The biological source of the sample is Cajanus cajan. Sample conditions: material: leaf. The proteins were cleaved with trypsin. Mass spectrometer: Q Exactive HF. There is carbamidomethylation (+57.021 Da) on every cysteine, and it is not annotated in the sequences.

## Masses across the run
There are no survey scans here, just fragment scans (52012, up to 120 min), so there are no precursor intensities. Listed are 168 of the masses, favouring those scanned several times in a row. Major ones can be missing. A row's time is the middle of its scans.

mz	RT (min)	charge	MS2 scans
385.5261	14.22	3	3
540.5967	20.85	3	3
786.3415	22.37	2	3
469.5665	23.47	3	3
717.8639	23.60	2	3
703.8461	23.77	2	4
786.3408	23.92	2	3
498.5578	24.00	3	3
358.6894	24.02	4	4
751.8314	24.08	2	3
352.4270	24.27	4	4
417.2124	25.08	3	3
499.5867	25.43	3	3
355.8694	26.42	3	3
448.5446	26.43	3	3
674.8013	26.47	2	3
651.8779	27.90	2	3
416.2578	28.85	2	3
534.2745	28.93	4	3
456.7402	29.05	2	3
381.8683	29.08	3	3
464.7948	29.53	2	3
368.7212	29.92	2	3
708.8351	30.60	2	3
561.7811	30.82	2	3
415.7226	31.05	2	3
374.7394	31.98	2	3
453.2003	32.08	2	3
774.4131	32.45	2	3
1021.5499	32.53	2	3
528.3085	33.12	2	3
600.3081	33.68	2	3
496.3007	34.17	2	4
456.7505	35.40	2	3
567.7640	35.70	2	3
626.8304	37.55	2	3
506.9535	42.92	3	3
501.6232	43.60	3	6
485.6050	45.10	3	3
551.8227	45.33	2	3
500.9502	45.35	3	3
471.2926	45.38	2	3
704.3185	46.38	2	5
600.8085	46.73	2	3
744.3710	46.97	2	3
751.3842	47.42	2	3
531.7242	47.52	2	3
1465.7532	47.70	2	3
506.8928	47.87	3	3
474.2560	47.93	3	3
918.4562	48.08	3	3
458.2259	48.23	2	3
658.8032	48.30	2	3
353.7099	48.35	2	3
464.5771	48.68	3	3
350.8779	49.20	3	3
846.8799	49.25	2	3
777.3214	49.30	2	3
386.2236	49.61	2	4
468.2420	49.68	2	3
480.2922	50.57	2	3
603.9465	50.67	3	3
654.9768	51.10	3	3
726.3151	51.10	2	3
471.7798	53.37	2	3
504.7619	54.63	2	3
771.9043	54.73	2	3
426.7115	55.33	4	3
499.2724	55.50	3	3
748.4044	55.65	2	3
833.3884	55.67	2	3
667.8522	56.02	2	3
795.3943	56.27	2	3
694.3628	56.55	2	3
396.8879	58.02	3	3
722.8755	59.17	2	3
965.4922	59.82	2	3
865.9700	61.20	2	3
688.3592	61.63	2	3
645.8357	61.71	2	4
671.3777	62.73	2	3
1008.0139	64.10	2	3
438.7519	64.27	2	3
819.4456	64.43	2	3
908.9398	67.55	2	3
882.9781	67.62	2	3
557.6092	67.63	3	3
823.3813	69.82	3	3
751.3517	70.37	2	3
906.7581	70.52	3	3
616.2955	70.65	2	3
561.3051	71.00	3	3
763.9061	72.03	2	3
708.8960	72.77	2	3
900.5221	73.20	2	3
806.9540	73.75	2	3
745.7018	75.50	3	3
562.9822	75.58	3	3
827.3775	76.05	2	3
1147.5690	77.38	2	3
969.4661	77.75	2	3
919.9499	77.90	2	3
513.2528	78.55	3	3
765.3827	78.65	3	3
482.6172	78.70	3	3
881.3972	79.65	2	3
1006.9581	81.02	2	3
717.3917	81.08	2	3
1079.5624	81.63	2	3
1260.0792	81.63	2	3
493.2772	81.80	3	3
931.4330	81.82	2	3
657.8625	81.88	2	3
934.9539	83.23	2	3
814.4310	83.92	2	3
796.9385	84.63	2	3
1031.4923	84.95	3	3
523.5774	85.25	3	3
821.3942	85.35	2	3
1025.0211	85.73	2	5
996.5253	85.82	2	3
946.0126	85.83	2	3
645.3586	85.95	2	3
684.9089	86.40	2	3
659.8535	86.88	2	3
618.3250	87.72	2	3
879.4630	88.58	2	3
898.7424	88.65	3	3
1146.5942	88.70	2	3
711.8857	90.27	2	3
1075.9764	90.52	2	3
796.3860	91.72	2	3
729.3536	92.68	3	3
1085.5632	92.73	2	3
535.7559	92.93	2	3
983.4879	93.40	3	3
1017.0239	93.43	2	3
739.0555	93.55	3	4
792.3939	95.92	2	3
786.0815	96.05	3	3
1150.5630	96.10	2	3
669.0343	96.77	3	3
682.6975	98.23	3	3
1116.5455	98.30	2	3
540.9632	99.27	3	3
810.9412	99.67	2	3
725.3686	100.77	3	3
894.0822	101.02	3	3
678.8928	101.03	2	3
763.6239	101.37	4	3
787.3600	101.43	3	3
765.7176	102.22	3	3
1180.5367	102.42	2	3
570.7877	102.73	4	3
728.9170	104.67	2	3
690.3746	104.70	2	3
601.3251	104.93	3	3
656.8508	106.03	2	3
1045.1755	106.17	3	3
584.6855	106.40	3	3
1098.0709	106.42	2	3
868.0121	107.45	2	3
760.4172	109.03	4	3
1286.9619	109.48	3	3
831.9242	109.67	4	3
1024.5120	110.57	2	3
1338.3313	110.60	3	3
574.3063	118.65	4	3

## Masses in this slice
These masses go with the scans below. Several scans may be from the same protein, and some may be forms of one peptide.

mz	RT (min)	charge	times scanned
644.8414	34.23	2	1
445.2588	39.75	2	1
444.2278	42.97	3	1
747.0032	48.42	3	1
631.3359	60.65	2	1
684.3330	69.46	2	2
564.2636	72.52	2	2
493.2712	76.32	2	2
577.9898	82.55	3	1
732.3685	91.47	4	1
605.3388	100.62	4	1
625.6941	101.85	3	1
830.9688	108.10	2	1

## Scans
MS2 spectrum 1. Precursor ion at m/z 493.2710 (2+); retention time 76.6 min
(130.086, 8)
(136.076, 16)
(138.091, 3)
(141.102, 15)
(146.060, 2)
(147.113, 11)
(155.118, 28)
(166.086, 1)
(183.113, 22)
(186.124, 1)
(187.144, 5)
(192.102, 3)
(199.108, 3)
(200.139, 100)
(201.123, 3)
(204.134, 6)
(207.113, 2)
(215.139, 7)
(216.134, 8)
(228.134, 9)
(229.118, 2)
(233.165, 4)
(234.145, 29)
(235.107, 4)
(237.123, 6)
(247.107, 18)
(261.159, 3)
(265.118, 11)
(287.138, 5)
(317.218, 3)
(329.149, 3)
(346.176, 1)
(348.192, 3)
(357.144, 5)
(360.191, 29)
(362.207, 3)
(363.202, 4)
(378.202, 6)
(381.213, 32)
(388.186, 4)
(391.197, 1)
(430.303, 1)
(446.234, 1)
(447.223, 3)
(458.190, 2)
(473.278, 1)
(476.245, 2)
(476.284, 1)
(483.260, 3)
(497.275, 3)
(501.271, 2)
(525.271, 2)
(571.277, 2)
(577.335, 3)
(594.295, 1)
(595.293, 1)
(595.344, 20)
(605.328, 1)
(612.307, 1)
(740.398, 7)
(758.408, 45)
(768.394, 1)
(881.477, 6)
Annotated peaks: 147.113 [y1 +K], 234.145 [y2 +S], 381.213 [y3 +F], 595.344 [y5 +TL], 758.408 [y6 +Y], 228.134 [b2 +NI], 391.197 [b3 +Y], 605.328 [b5 +TL], 130.086 [y1-NH3], 216.134 [y2-H2O], 476.284 [y4-H2O], 577.335 [y5-H2O], 740.398 [y6-H2O], 200.139 [a2], 363.202 [a3], 187.144 [internal-TL-CO], 207.113 [internal-FS-CO], 215.139 [internal-TL], 233.165 [internal-LF-CO], 235.107 [internal-FS], 237.123 [internal-YT-CO], 247.107 [internal-YT-H2O], 261.159 [internal-LF], 265.118 [internal-YT], 348.192 [internal-LFS], 360.191 [internal-IYT-H2O], 362.207 [internal-TLF], 378.202 [internal-IYT], 525.271 [internal-YTLF], 136.076 [imm. Y]
Putative peptide: NIYTLFSK
Match probability: 98%
Source protein: Epoxide hydrolase 2 (KK1_031461, A0A151RWH1)

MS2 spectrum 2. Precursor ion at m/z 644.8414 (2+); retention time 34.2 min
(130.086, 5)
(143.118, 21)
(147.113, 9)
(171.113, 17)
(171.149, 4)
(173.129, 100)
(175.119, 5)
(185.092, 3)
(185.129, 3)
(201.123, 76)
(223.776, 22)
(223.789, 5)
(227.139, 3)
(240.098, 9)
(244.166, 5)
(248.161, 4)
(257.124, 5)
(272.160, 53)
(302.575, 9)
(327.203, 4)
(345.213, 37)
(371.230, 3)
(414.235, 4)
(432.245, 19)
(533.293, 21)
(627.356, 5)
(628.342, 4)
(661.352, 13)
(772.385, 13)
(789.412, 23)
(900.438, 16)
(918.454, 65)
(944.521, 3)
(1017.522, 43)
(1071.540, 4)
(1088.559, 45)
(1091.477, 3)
Annotated peaks: 147.113 [y1 +K], 248.161 [y2 +T], 345.213 [y3 +P], 432.245 [y4 +S], 533.293 [y5 +T], 661.352 [y6 +Q], 789.412 [y7 +Q], 918.454 [y8 +E], 1017.522 [y9 +V], 1088.559 [y10 +A], 201.123 [b2 +SL], 272.160 [b3 +A], 371.230 [b4 +V], 130.086 [y1-NH3], 327.203 [y3-H2O], 414.235 [y4-H2O], 772.385 [y7-NH3], 900.438 [y8-H2O], 1071.540 [y10-NH3], 173.129 [a2], 244.166 [a3], 143.118 [internal-AV-CO], 171.113 [internal-AV], 185.092 [internal-SP], 185.129 [internal-LA], 257.124 [internal-QQ]
Putative peptide: SLAVEQQTSPTK
Match probability: 99%
Source protein: Porphobilinogen deaminase, chloroplastic (KK1_021668, A0A151TLW9)

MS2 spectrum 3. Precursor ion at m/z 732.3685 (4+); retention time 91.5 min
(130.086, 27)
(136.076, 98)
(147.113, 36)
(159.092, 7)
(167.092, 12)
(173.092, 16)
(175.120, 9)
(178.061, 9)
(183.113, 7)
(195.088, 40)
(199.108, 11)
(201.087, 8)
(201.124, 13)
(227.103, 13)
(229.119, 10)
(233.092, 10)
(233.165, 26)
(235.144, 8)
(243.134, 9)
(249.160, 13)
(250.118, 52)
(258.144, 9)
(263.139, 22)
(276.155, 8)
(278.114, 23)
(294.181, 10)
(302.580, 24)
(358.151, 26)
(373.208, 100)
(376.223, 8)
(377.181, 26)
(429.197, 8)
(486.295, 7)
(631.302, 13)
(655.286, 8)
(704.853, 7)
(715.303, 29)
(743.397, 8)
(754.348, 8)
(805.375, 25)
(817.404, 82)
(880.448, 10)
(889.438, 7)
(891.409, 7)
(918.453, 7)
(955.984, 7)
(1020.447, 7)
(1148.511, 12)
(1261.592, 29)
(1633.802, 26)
Annotated peaks: 147.113 [y1 +K], 276.155 [y2 +E], 373.208 [y3 +P], 486.295 [y4 +I], 743.397 [y6 +EQ], 880.448 [y7 +H], 1633.802 [y14], 817.404 [y14²⁺], 278.114 [b2 +NY], 377.181 [b3 +V], 805.375 [b7], 918.453 [b8 +I], 130.086 [y1-NH3], 258.144 [y2-H2O], 250.118 [a2], 199.108 [internal-PE-CO], 201.124 [internal-DL-CO], 227.103 [internal-PE], 229.119 [internal-DL], 235.144 [internal-YV-CO], 243.134 [internal-LE], 263.139 [internal-YV], 376.223 [internal-IVY], 429.197 [internal-ADLE], 655.286 [internal-PEGSHF], 136.076 [imm. Y]
Putative peptide: NYVADLEIVYIPEGSHFVHEQIPEK
Match probability: 90%
Source protein: a variant or close relative of Epoxide hydrolase 2 (KK1_031461, A0A151RWH1)

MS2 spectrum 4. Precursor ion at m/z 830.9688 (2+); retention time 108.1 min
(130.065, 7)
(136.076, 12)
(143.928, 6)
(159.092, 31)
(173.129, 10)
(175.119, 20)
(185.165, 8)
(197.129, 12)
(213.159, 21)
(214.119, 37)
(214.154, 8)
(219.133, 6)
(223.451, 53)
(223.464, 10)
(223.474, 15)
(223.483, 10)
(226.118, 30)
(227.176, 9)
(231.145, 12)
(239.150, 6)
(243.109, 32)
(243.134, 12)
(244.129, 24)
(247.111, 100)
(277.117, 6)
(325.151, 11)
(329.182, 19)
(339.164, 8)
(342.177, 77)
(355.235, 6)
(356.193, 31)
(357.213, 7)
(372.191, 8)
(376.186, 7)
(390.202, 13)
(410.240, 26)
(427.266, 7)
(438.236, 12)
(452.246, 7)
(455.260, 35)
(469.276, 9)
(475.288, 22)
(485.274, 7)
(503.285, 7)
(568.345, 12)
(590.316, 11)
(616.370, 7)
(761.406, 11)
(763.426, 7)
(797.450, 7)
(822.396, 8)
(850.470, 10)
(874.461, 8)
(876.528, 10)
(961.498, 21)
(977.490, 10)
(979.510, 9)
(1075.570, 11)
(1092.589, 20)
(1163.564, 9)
Annotated peaks: 219.133 [y2 +SI], 475.288 [y4 +KQ], 590.316 [y5 +D], 850.470 [y7 +FL], 979.510 [y8 +E], 1092.589 [y9 +I], 214.119 [b2 +VN], 342.177 [b3 +Q], 455.260 [b4 +L], 568.345 [b5 +I], 329.182 [y3-H2O], 961.498 [y8-H2O], 1075.570 [y9-NH3], 325.151 [b3-NH3], 438.236 [b4-NH3], 427.266 [a4], 355.235 [internal-QLI], 356.193 [internal-NQL], 357.213 [internal-LDK], 372.191 [internal-IEF-H2O], 376.186 [internal-FLD], 390.202 [internal-IEF], 469.276 [internal-NQLI], 485.274 [internal-LDKQ], 503.285 [internal-IIEF]
Putative peptide: VNQLIIEFLDKQSI selected as M+1
Match probability: 99%
Source protein: Epoxide hydrolase 2 (KK1_031461, A0A151RWH1)

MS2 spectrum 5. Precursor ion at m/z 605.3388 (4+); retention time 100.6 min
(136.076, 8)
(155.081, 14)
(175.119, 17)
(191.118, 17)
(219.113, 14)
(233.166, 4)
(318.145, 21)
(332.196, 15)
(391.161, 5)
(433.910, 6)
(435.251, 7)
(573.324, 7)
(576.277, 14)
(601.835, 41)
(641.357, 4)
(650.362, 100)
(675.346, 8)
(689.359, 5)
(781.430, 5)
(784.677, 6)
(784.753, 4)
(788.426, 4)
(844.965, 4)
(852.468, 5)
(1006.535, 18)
Annotated peaks: 175.119 [y1 +R], 435.251 [y8²⁺], 573.324 [y10²⁺ +YL], 601.835 [y11²⁺ +G], 650.362 [y12²⁺ +P], 433.910 [y12³⁺], 219.113 [b2 +AF], 332.196 [b3 +L], 1006.535 [b10], 781.430 [y7-NH3], 852.468 [y8-NH3], 641.357 [y12-H2O²⁺], 191.118 [a2], 155.081 [internal-PG], 318.145 [internal-PGY], 391.161 [internal-DFGA], 136.076 [imm. Y]
Putative peptide: AFLVGKDFGAIPGYLAAAVRPER
Match probability: 90%
Source protein: Epoxide hydrolase 2 (KK1_031461, A0A151RWH1)

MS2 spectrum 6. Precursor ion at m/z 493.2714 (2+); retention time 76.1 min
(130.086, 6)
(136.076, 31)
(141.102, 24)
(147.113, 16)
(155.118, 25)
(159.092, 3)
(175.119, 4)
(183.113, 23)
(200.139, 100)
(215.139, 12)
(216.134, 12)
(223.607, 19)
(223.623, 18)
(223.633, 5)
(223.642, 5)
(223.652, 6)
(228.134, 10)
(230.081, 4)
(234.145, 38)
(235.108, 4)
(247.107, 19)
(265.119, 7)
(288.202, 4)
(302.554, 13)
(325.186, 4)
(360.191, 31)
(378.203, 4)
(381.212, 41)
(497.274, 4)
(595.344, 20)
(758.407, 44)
The same precursor as scan 1. Recurring here: that scan's b2, y1, y2, y3, y5 and y6.
Annotated peaks: 147.113 [y1 +K], 234.145 [y2 +S], 381.212 [y3 +F], 595.344 [y5 +TL], 758.407 [y6 +Y], 228.134 [b2 +NI], 130.086 [y1-NH3], 216.134 [y2-H2O], 200.139 [a2], 215.139 [internal-TL], 235.108 [internal-FS], 247.107 [internal-YT-H2O], 265.119 [internal-YT], 360.191 [internal-IYT-H2O], 378.203 [internal-IYT], 136.076 [imm. Y]
Putative peptide: NIYTLFSK
Match probability: 98%
Source protein: Epoxide hydrolase 2 (KK1_031461, A0A151RWH1)

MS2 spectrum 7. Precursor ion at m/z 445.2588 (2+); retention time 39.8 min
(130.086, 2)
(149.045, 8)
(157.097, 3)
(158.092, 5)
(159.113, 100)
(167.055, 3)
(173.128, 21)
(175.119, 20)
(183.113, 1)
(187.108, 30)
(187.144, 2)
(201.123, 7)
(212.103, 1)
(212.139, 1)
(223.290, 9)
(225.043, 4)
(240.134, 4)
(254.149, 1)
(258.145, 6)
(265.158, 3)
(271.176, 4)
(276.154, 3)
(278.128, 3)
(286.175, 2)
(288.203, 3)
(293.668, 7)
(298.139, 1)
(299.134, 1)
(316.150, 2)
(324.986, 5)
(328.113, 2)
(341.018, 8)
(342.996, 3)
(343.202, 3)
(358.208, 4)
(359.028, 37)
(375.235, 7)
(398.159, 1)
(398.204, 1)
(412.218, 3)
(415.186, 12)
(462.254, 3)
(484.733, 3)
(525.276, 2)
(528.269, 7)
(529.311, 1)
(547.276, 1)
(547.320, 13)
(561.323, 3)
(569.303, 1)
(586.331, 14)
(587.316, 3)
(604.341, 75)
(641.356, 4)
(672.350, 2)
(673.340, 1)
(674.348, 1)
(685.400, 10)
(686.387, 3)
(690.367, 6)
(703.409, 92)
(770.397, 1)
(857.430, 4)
Annotated peaks: 175.119 [y1 +R], 288.203 [y2 +L], 375.235 [y3 +S], 547.320 [y5 +TA], 604.341 [y6 +G], 703.409 [y7 +V], 187.108 [b2 +SV], 286.175 [b3 +V], 158.092 [y1-NH3], 271.176 [y2-NH3], 358.208 [y3-NH3], 529.311 [y5-H2O], 265.158 [y5-H2O²⁺], 586.331 [y6-H2O], 587.316 [y6-NH3], 293.668 [y6-H2O²⁺], 685.400 [y7-H2O], 686.387 [y7-NH3], 159.113 [a2], 157.097 [internal-VG], 173.128 [internal-SL-CO], 183.113 [internal-SL-H2O], 201.123 [internal-SL], 240.134 [internal-VGT-H2O], 258.145 [internal-VGT]
Putative peptide: SVVGTASLR
Match probability: 99%
Source protein: Porphobilinogen deaminase, chloroplastic (KK1_021668, A0A151TLW9)

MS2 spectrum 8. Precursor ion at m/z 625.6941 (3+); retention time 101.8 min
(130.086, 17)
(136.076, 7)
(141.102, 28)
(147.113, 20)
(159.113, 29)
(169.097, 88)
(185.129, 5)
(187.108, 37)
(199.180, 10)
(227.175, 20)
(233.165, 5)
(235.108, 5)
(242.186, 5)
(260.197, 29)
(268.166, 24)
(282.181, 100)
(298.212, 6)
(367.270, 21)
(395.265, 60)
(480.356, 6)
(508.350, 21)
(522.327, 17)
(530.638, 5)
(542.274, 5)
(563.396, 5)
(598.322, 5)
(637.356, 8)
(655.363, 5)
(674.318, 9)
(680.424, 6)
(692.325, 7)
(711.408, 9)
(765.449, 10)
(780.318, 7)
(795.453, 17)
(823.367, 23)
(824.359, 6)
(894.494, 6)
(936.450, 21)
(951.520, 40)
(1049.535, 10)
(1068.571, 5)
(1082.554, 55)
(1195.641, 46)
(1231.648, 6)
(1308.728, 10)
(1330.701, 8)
Annotated peaks: 147.113 [y1 +K], 260.197 [y2 +L], 522.327 [y4 +YV], 637.356 [y5 +D], 765.449 [y6 +K], 894.494 [y7 +E], 951.520 [y8 +G], 1082.554 [y9 +M], 1195.641 [y10 +I], 598.322 [y10²⁺], 1308.728 [y11 +L], 711.408 [y12²⁺ +L], 795.453 [y14²⁺ +PA], 530.638 [y14³⁺], 187.108 [b2 +VS], 130.086 [y1-NH3], 242.186 [y2-H2O], 169.097 [b2-H2O], 268.166 [b3-H2O], 159.113 [a2], 185.129 [internal-AL], 199.180 [internal-LL-CO], 227.175 [internal-LL], 282.181 [internal-PAL], 298.212 [internal-ALL], 395.265 [internal-PALL], 508.350 [internal-PALLI], 136.076 [imm. Y]
Putative peptide: VSVPALLIMGEKDYVLK
Match probability: 99%
Source protein: a variant or close relative of Epoxide hydrolase 2 (KK1_031461, A0A151RWH1)

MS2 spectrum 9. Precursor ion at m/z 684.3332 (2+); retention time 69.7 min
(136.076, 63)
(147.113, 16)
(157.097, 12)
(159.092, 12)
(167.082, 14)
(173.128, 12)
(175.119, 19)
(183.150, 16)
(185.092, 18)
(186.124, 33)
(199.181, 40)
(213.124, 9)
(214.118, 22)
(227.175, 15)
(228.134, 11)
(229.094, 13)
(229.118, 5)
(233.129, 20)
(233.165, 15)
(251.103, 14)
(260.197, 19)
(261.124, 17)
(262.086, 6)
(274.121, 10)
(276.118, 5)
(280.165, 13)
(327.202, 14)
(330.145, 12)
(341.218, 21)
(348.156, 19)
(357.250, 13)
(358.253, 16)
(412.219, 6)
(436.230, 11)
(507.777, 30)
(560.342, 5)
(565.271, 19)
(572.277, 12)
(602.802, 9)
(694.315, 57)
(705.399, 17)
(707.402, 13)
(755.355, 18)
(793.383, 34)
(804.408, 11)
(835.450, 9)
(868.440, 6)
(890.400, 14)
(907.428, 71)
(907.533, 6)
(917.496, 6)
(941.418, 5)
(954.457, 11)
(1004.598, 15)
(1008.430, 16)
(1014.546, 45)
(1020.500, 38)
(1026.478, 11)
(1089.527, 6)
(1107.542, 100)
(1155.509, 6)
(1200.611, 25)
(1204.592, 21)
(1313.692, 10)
Annotated peaks: 175.119 [y1 +R], 436.230 [y3 +NF], 565.271 [y4 +E], 694.315 [y5 +E], 793.383 [y6 +V], 907.428 [y7 +N], 1107.542 [y9 +SL], 1204.592 [y10 +P], 602.802 [y10²⁺], 261.124 [b2 +YP], 348.156 [b3 +S], 890.400 [y7-NH3], 1089.527 [y9-H2O], 330.145 [b3-H2O], 233.129 [a2], 157.097 [internal-PS-CO], 167.082 [internal-PS-H2O], 185.092 [internal-PS], 186.124 [internal-NV-CO], 214.118 [internal-NV], 228.134 [internal-LN], 229.118 [internal-VE], 327.202 [internal-LNV], 412.219 [internal-PSLN], 136.076 [imm. Y]
Putative peptide: YPSLNVEENFR
Match probability: 99%
Source protein: Porphobilinogen deaminase, chloroplastic (KK1_021668, A0A151TLW9)

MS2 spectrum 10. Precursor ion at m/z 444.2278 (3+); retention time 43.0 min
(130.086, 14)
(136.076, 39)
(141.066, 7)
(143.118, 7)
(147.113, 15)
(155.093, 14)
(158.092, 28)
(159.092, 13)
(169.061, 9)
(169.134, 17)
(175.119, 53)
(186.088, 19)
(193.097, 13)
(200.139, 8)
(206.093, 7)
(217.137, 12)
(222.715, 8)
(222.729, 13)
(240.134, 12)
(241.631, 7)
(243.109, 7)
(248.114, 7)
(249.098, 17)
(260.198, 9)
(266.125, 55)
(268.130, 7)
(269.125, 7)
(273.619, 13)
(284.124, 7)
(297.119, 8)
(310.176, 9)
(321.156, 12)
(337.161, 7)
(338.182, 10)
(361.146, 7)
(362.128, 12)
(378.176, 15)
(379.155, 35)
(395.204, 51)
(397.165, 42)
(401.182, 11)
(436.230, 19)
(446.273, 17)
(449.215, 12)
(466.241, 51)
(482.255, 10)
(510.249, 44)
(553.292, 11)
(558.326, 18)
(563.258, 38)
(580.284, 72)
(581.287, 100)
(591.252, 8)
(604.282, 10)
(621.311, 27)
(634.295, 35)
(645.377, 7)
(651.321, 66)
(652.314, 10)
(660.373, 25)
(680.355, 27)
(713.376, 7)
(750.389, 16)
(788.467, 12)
Annotated peaks: 175.119 [y1 +R], 338.182 [y2 +Y], 395.204 [y3 +G], 466.241 [y4 +A], 580.284 [y5 +N], 651.321 [y6 +A], 750.389 [y7 +V], 266.125 [b2 +HQ], 397.165 [b3 +M], 510.249 [b4 +I], 581.287 [b5 +A], 680.355 [b6 +V], 158.092 [y1-NH3], 321.156 [y2-NH3], 378.176 [y3-NH3], 449.215 [y4-NH3], 563.258 [y5-NH3], 634.295 [y6-NH3], 248.114 [b2-H2O], 249.098 [b2-NH3], 379.155 [b3-H2O], 482.255 [a4], 553.292 [a5], 186.088 [internal-AN], 243.109 [internal-NAG], 136.076 [imm. Y]
Putative peptide: HQMIAVANAGYR
Match probability: 99%
Source protein: Epoxide hydrolase 2 (KK1_031461, A0A151RWH1)

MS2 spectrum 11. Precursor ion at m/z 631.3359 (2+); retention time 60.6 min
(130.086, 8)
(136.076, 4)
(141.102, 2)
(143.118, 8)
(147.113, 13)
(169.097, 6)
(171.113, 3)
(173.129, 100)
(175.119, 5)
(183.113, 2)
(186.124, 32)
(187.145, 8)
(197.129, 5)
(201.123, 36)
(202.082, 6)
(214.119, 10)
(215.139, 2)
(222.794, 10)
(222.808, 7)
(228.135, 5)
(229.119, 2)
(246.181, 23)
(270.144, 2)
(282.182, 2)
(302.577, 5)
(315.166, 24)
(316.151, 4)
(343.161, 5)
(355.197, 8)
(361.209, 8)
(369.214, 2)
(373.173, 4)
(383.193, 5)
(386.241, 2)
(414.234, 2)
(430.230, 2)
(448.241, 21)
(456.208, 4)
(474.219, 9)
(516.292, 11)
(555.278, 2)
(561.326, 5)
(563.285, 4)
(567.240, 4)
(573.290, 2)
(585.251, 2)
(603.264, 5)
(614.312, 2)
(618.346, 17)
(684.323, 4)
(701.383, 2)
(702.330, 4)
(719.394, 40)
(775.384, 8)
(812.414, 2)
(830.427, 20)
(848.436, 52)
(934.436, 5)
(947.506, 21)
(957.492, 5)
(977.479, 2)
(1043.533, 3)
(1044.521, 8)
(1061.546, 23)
Annotated peaks: 147.113 [y1 +K], 246.181 [y2 +V], 361.209 [y3 +D], 448.241 [y4 +S], 561.326 [y5 +L], 618.346 [y6 +G], 719.394 [y7 +T], 848.436 [y8 +E], 947.506 [y9 +V], 1061.546 [y10 +N], 201.123 [b2 +SL], 315.166 [b3 +N], 414.234 [b4 +V], 130.086 [y1-NH3], 430.230 [y4-H2O], 701.383 [y7-H2O], 830.427 [y8-H2O], 1043.533 [y10-H2O], 1044.521 [y10-NH3], 183.113 [b2-H2O], 684.323 [b7-NH3], 173.129 [a2], 386.241 [a4], 143.118 [internal-GL-CO], 171.113 [internal-GL], 186.124 [internal-NV-CO], 214.119 [internal-NV], 228.135 [internal-LN], 229.119 [internal-VE], 316.151 [internal-LSD], 343.161 [internal-NVE], 373.173 [internal-GLSD]
Putative peptide: SLNVETGLSDVK
Match probability: 99%
Source protein: Epoxide hydrolase 2 (KK1_031461, A0A151RWH1)

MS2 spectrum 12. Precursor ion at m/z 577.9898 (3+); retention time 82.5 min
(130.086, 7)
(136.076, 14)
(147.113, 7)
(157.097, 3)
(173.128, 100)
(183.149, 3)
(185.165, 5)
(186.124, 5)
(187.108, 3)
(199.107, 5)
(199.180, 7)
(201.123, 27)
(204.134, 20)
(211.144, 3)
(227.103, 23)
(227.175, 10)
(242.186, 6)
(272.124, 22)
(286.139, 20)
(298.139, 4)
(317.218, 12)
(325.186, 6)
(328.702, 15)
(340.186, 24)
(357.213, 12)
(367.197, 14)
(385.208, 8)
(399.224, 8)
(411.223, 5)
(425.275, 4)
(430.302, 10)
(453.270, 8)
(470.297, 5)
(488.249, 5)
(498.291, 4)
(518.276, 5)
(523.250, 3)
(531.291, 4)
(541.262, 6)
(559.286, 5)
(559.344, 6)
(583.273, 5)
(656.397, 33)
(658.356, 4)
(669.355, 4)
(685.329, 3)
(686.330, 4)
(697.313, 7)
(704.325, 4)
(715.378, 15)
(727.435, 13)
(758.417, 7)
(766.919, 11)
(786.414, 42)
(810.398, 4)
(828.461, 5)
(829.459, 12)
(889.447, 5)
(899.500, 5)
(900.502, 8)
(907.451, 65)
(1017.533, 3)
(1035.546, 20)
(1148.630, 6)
Annotated peaks: 147.113 [y1 +K], 204.134 [y2 +G], 367.197 [y3 +Y], 583.273 [y5 +SE], 697.313 [y6 +N], 810.398 [y7 +L], 907.451 [y8 +P], 1035.546 [y9 +K], 518.276 [y9²⁺], 1148.630 [y10 +L], 201.123 [b2 +TV], 357.213 [b4 +VG], 130.086 [y1-NH3], 186.124 [y2-H2O], 187.108 [y2-NH3], 889.447 [y8-H2O], 1017.533 [y9-H2O], 173.128 [a2], 157.097 [internal-VG], 183.149 [internal-PL-CO], 199.180 [internal-LL-CO], 211.144 [internal-PL], 227.175 [internal-LL], 242.186 [internal-LK], 325.186 [internal-PLN], 541.262 [internal-PLNSE], 704.325 [internal-PLNSEY], 136.076 [imm. Y]
Putative peptide: TVVGNLLKPLNSEYGK
Match probability: 90%
Source protein: Photosystem II reaction center protein H (KK1_050549, A0A151UF02)

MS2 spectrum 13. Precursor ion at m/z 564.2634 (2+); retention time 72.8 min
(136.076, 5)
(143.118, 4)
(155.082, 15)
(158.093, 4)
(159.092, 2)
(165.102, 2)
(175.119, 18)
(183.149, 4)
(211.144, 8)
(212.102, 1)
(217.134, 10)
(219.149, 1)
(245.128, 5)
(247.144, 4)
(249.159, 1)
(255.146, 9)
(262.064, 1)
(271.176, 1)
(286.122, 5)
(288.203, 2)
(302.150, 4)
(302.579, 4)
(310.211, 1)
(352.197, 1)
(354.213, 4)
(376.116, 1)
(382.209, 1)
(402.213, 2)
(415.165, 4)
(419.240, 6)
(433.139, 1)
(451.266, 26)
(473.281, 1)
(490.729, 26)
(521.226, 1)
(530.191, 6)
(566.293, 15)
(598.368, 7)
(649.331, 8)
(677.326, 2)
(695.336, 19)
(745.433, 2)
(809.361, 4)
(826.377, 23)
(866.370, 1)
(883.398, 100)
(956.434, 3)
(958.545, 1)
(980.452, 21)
Annotated peaks: 175.119 [y1 +R], 288.203 [y2 +I], 451.266 [y3 +Y], 566.293 [y4 +D], 695.336 [y5 +E], 826.377 [y6 +M], 883.398 [y7 +G], 980.452 [y8 +P], 490.729 [y8²⁺], 245.128 [b2 +FP], 302.150 [b3 +G], 158.093 [y1-NH3], 271.176 [y2-NH3], 677.326 [y5-H2O], 866.370 [y7-NH3], 217.134 [a2], 155.082 [internal-PG], 286.122 [internal-PGM], 376.116 [internal-MED], 415.165 [internal-PGME], 433.139 [internal-GMED], 521.226 [internal-EDYI], 530.191 [internal-PGMED], 136.076 [imm. Y]
Putative peptide: FPGMEDYIR
Match probability: 99%
Source protein: Epoxide hydrolase 2 (KK1_031461, A0A151RWH1)

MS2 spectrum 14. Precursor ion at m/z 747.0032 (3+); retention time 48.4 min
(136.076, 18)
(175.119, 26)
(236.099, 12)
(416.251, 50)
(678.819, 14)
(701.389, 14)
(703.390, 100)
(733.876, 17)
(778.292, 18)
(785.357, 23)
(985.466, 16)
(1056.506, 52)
Annotated peaks: 175.119 [y1 +R], 785.357 [y6], 985.466 [y8 +SL], 1056.506 [y9 +A], 136.076 [imm. Y]
Putative peptide: SNDDKMSEYIASLNHEETR
Match probability: 90%
Source protein: Porphobilinogen deaminase, chloroplastic (KK1_021668, A0A151TLW9)

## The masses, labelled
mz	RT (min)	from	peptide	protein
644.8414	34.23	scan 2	SLAVEQQTSPTK	Porphobilinogen deaminase, chloroplastic (A0A151TLW9)
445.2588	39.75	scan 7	SVVGTASLR	Porphobilinogen deaminase, chloroplastic (A0A151TLW9)
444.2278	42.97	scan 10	HQMIAVANAGYR	Epoxide hydrolase 2 (A0A151RWH1)
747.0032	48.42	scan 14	SNDDKMSEYIASLNHEETR	Porphobilinogen deaminase, chloroplastic (A0A151TLW9)
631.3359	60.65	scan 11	SLNVETGLSDVK	Epoxide hydrolase 2 (A0A151RWH1)
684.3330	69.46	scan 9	YPSLNVEENFR	Porphobilinogen deaminase, chloroplastic (A0A151TLW9)
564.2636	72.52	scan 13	FPGMEDYIR	Epoxide hydrolase 2 (A0A151RWH1)
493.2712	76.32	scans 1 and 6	NIYTLFSK	Epoxide hydrolase 2 (A0A151RWH1)
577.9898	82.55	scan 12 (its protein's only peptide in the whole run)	TVVGNLLKPLNSEYGK	Photosystem II reaction center protein H (A0A151UF02) (rests on one peptide)
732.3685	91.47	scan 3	NYVADLEIVYIPEGSHFVHEQIPEK	a variant or close relative of Epoxide hydrolase 2 (A0A151RWH1)
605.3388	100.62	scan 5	AFLVGKDFGAIPGYLAAAVRPER	Epoxide hydrolase 2 (A0A151RWH1)
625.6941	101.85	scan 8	VSVPALLIMGEKDYVLK	a variant or close relative of Epoxide hydrolase 2 (A0A151RWH1)
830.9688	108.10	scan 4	VNQLIIEFLDKQSI selected as M+1	Epoxide hydrolase 2 (A0A151RWH1)

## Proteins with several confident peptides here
- Scans 1, 3, 4, 5, 6, 8, 10, 11 and 13: 8 peptides of Epoxide hydrolase 2 (KK1_031461, A0A151RWH1) or of its close relatives.
- Scans 2, 7, 9 and 14: 4 peptides of Porphobilinogen deaminase, chloroplastic (KK1_021668, A0A151TLW9). These scans cover residues 29-40, 166-174, 183-193 and 251-269 of its 352 residues.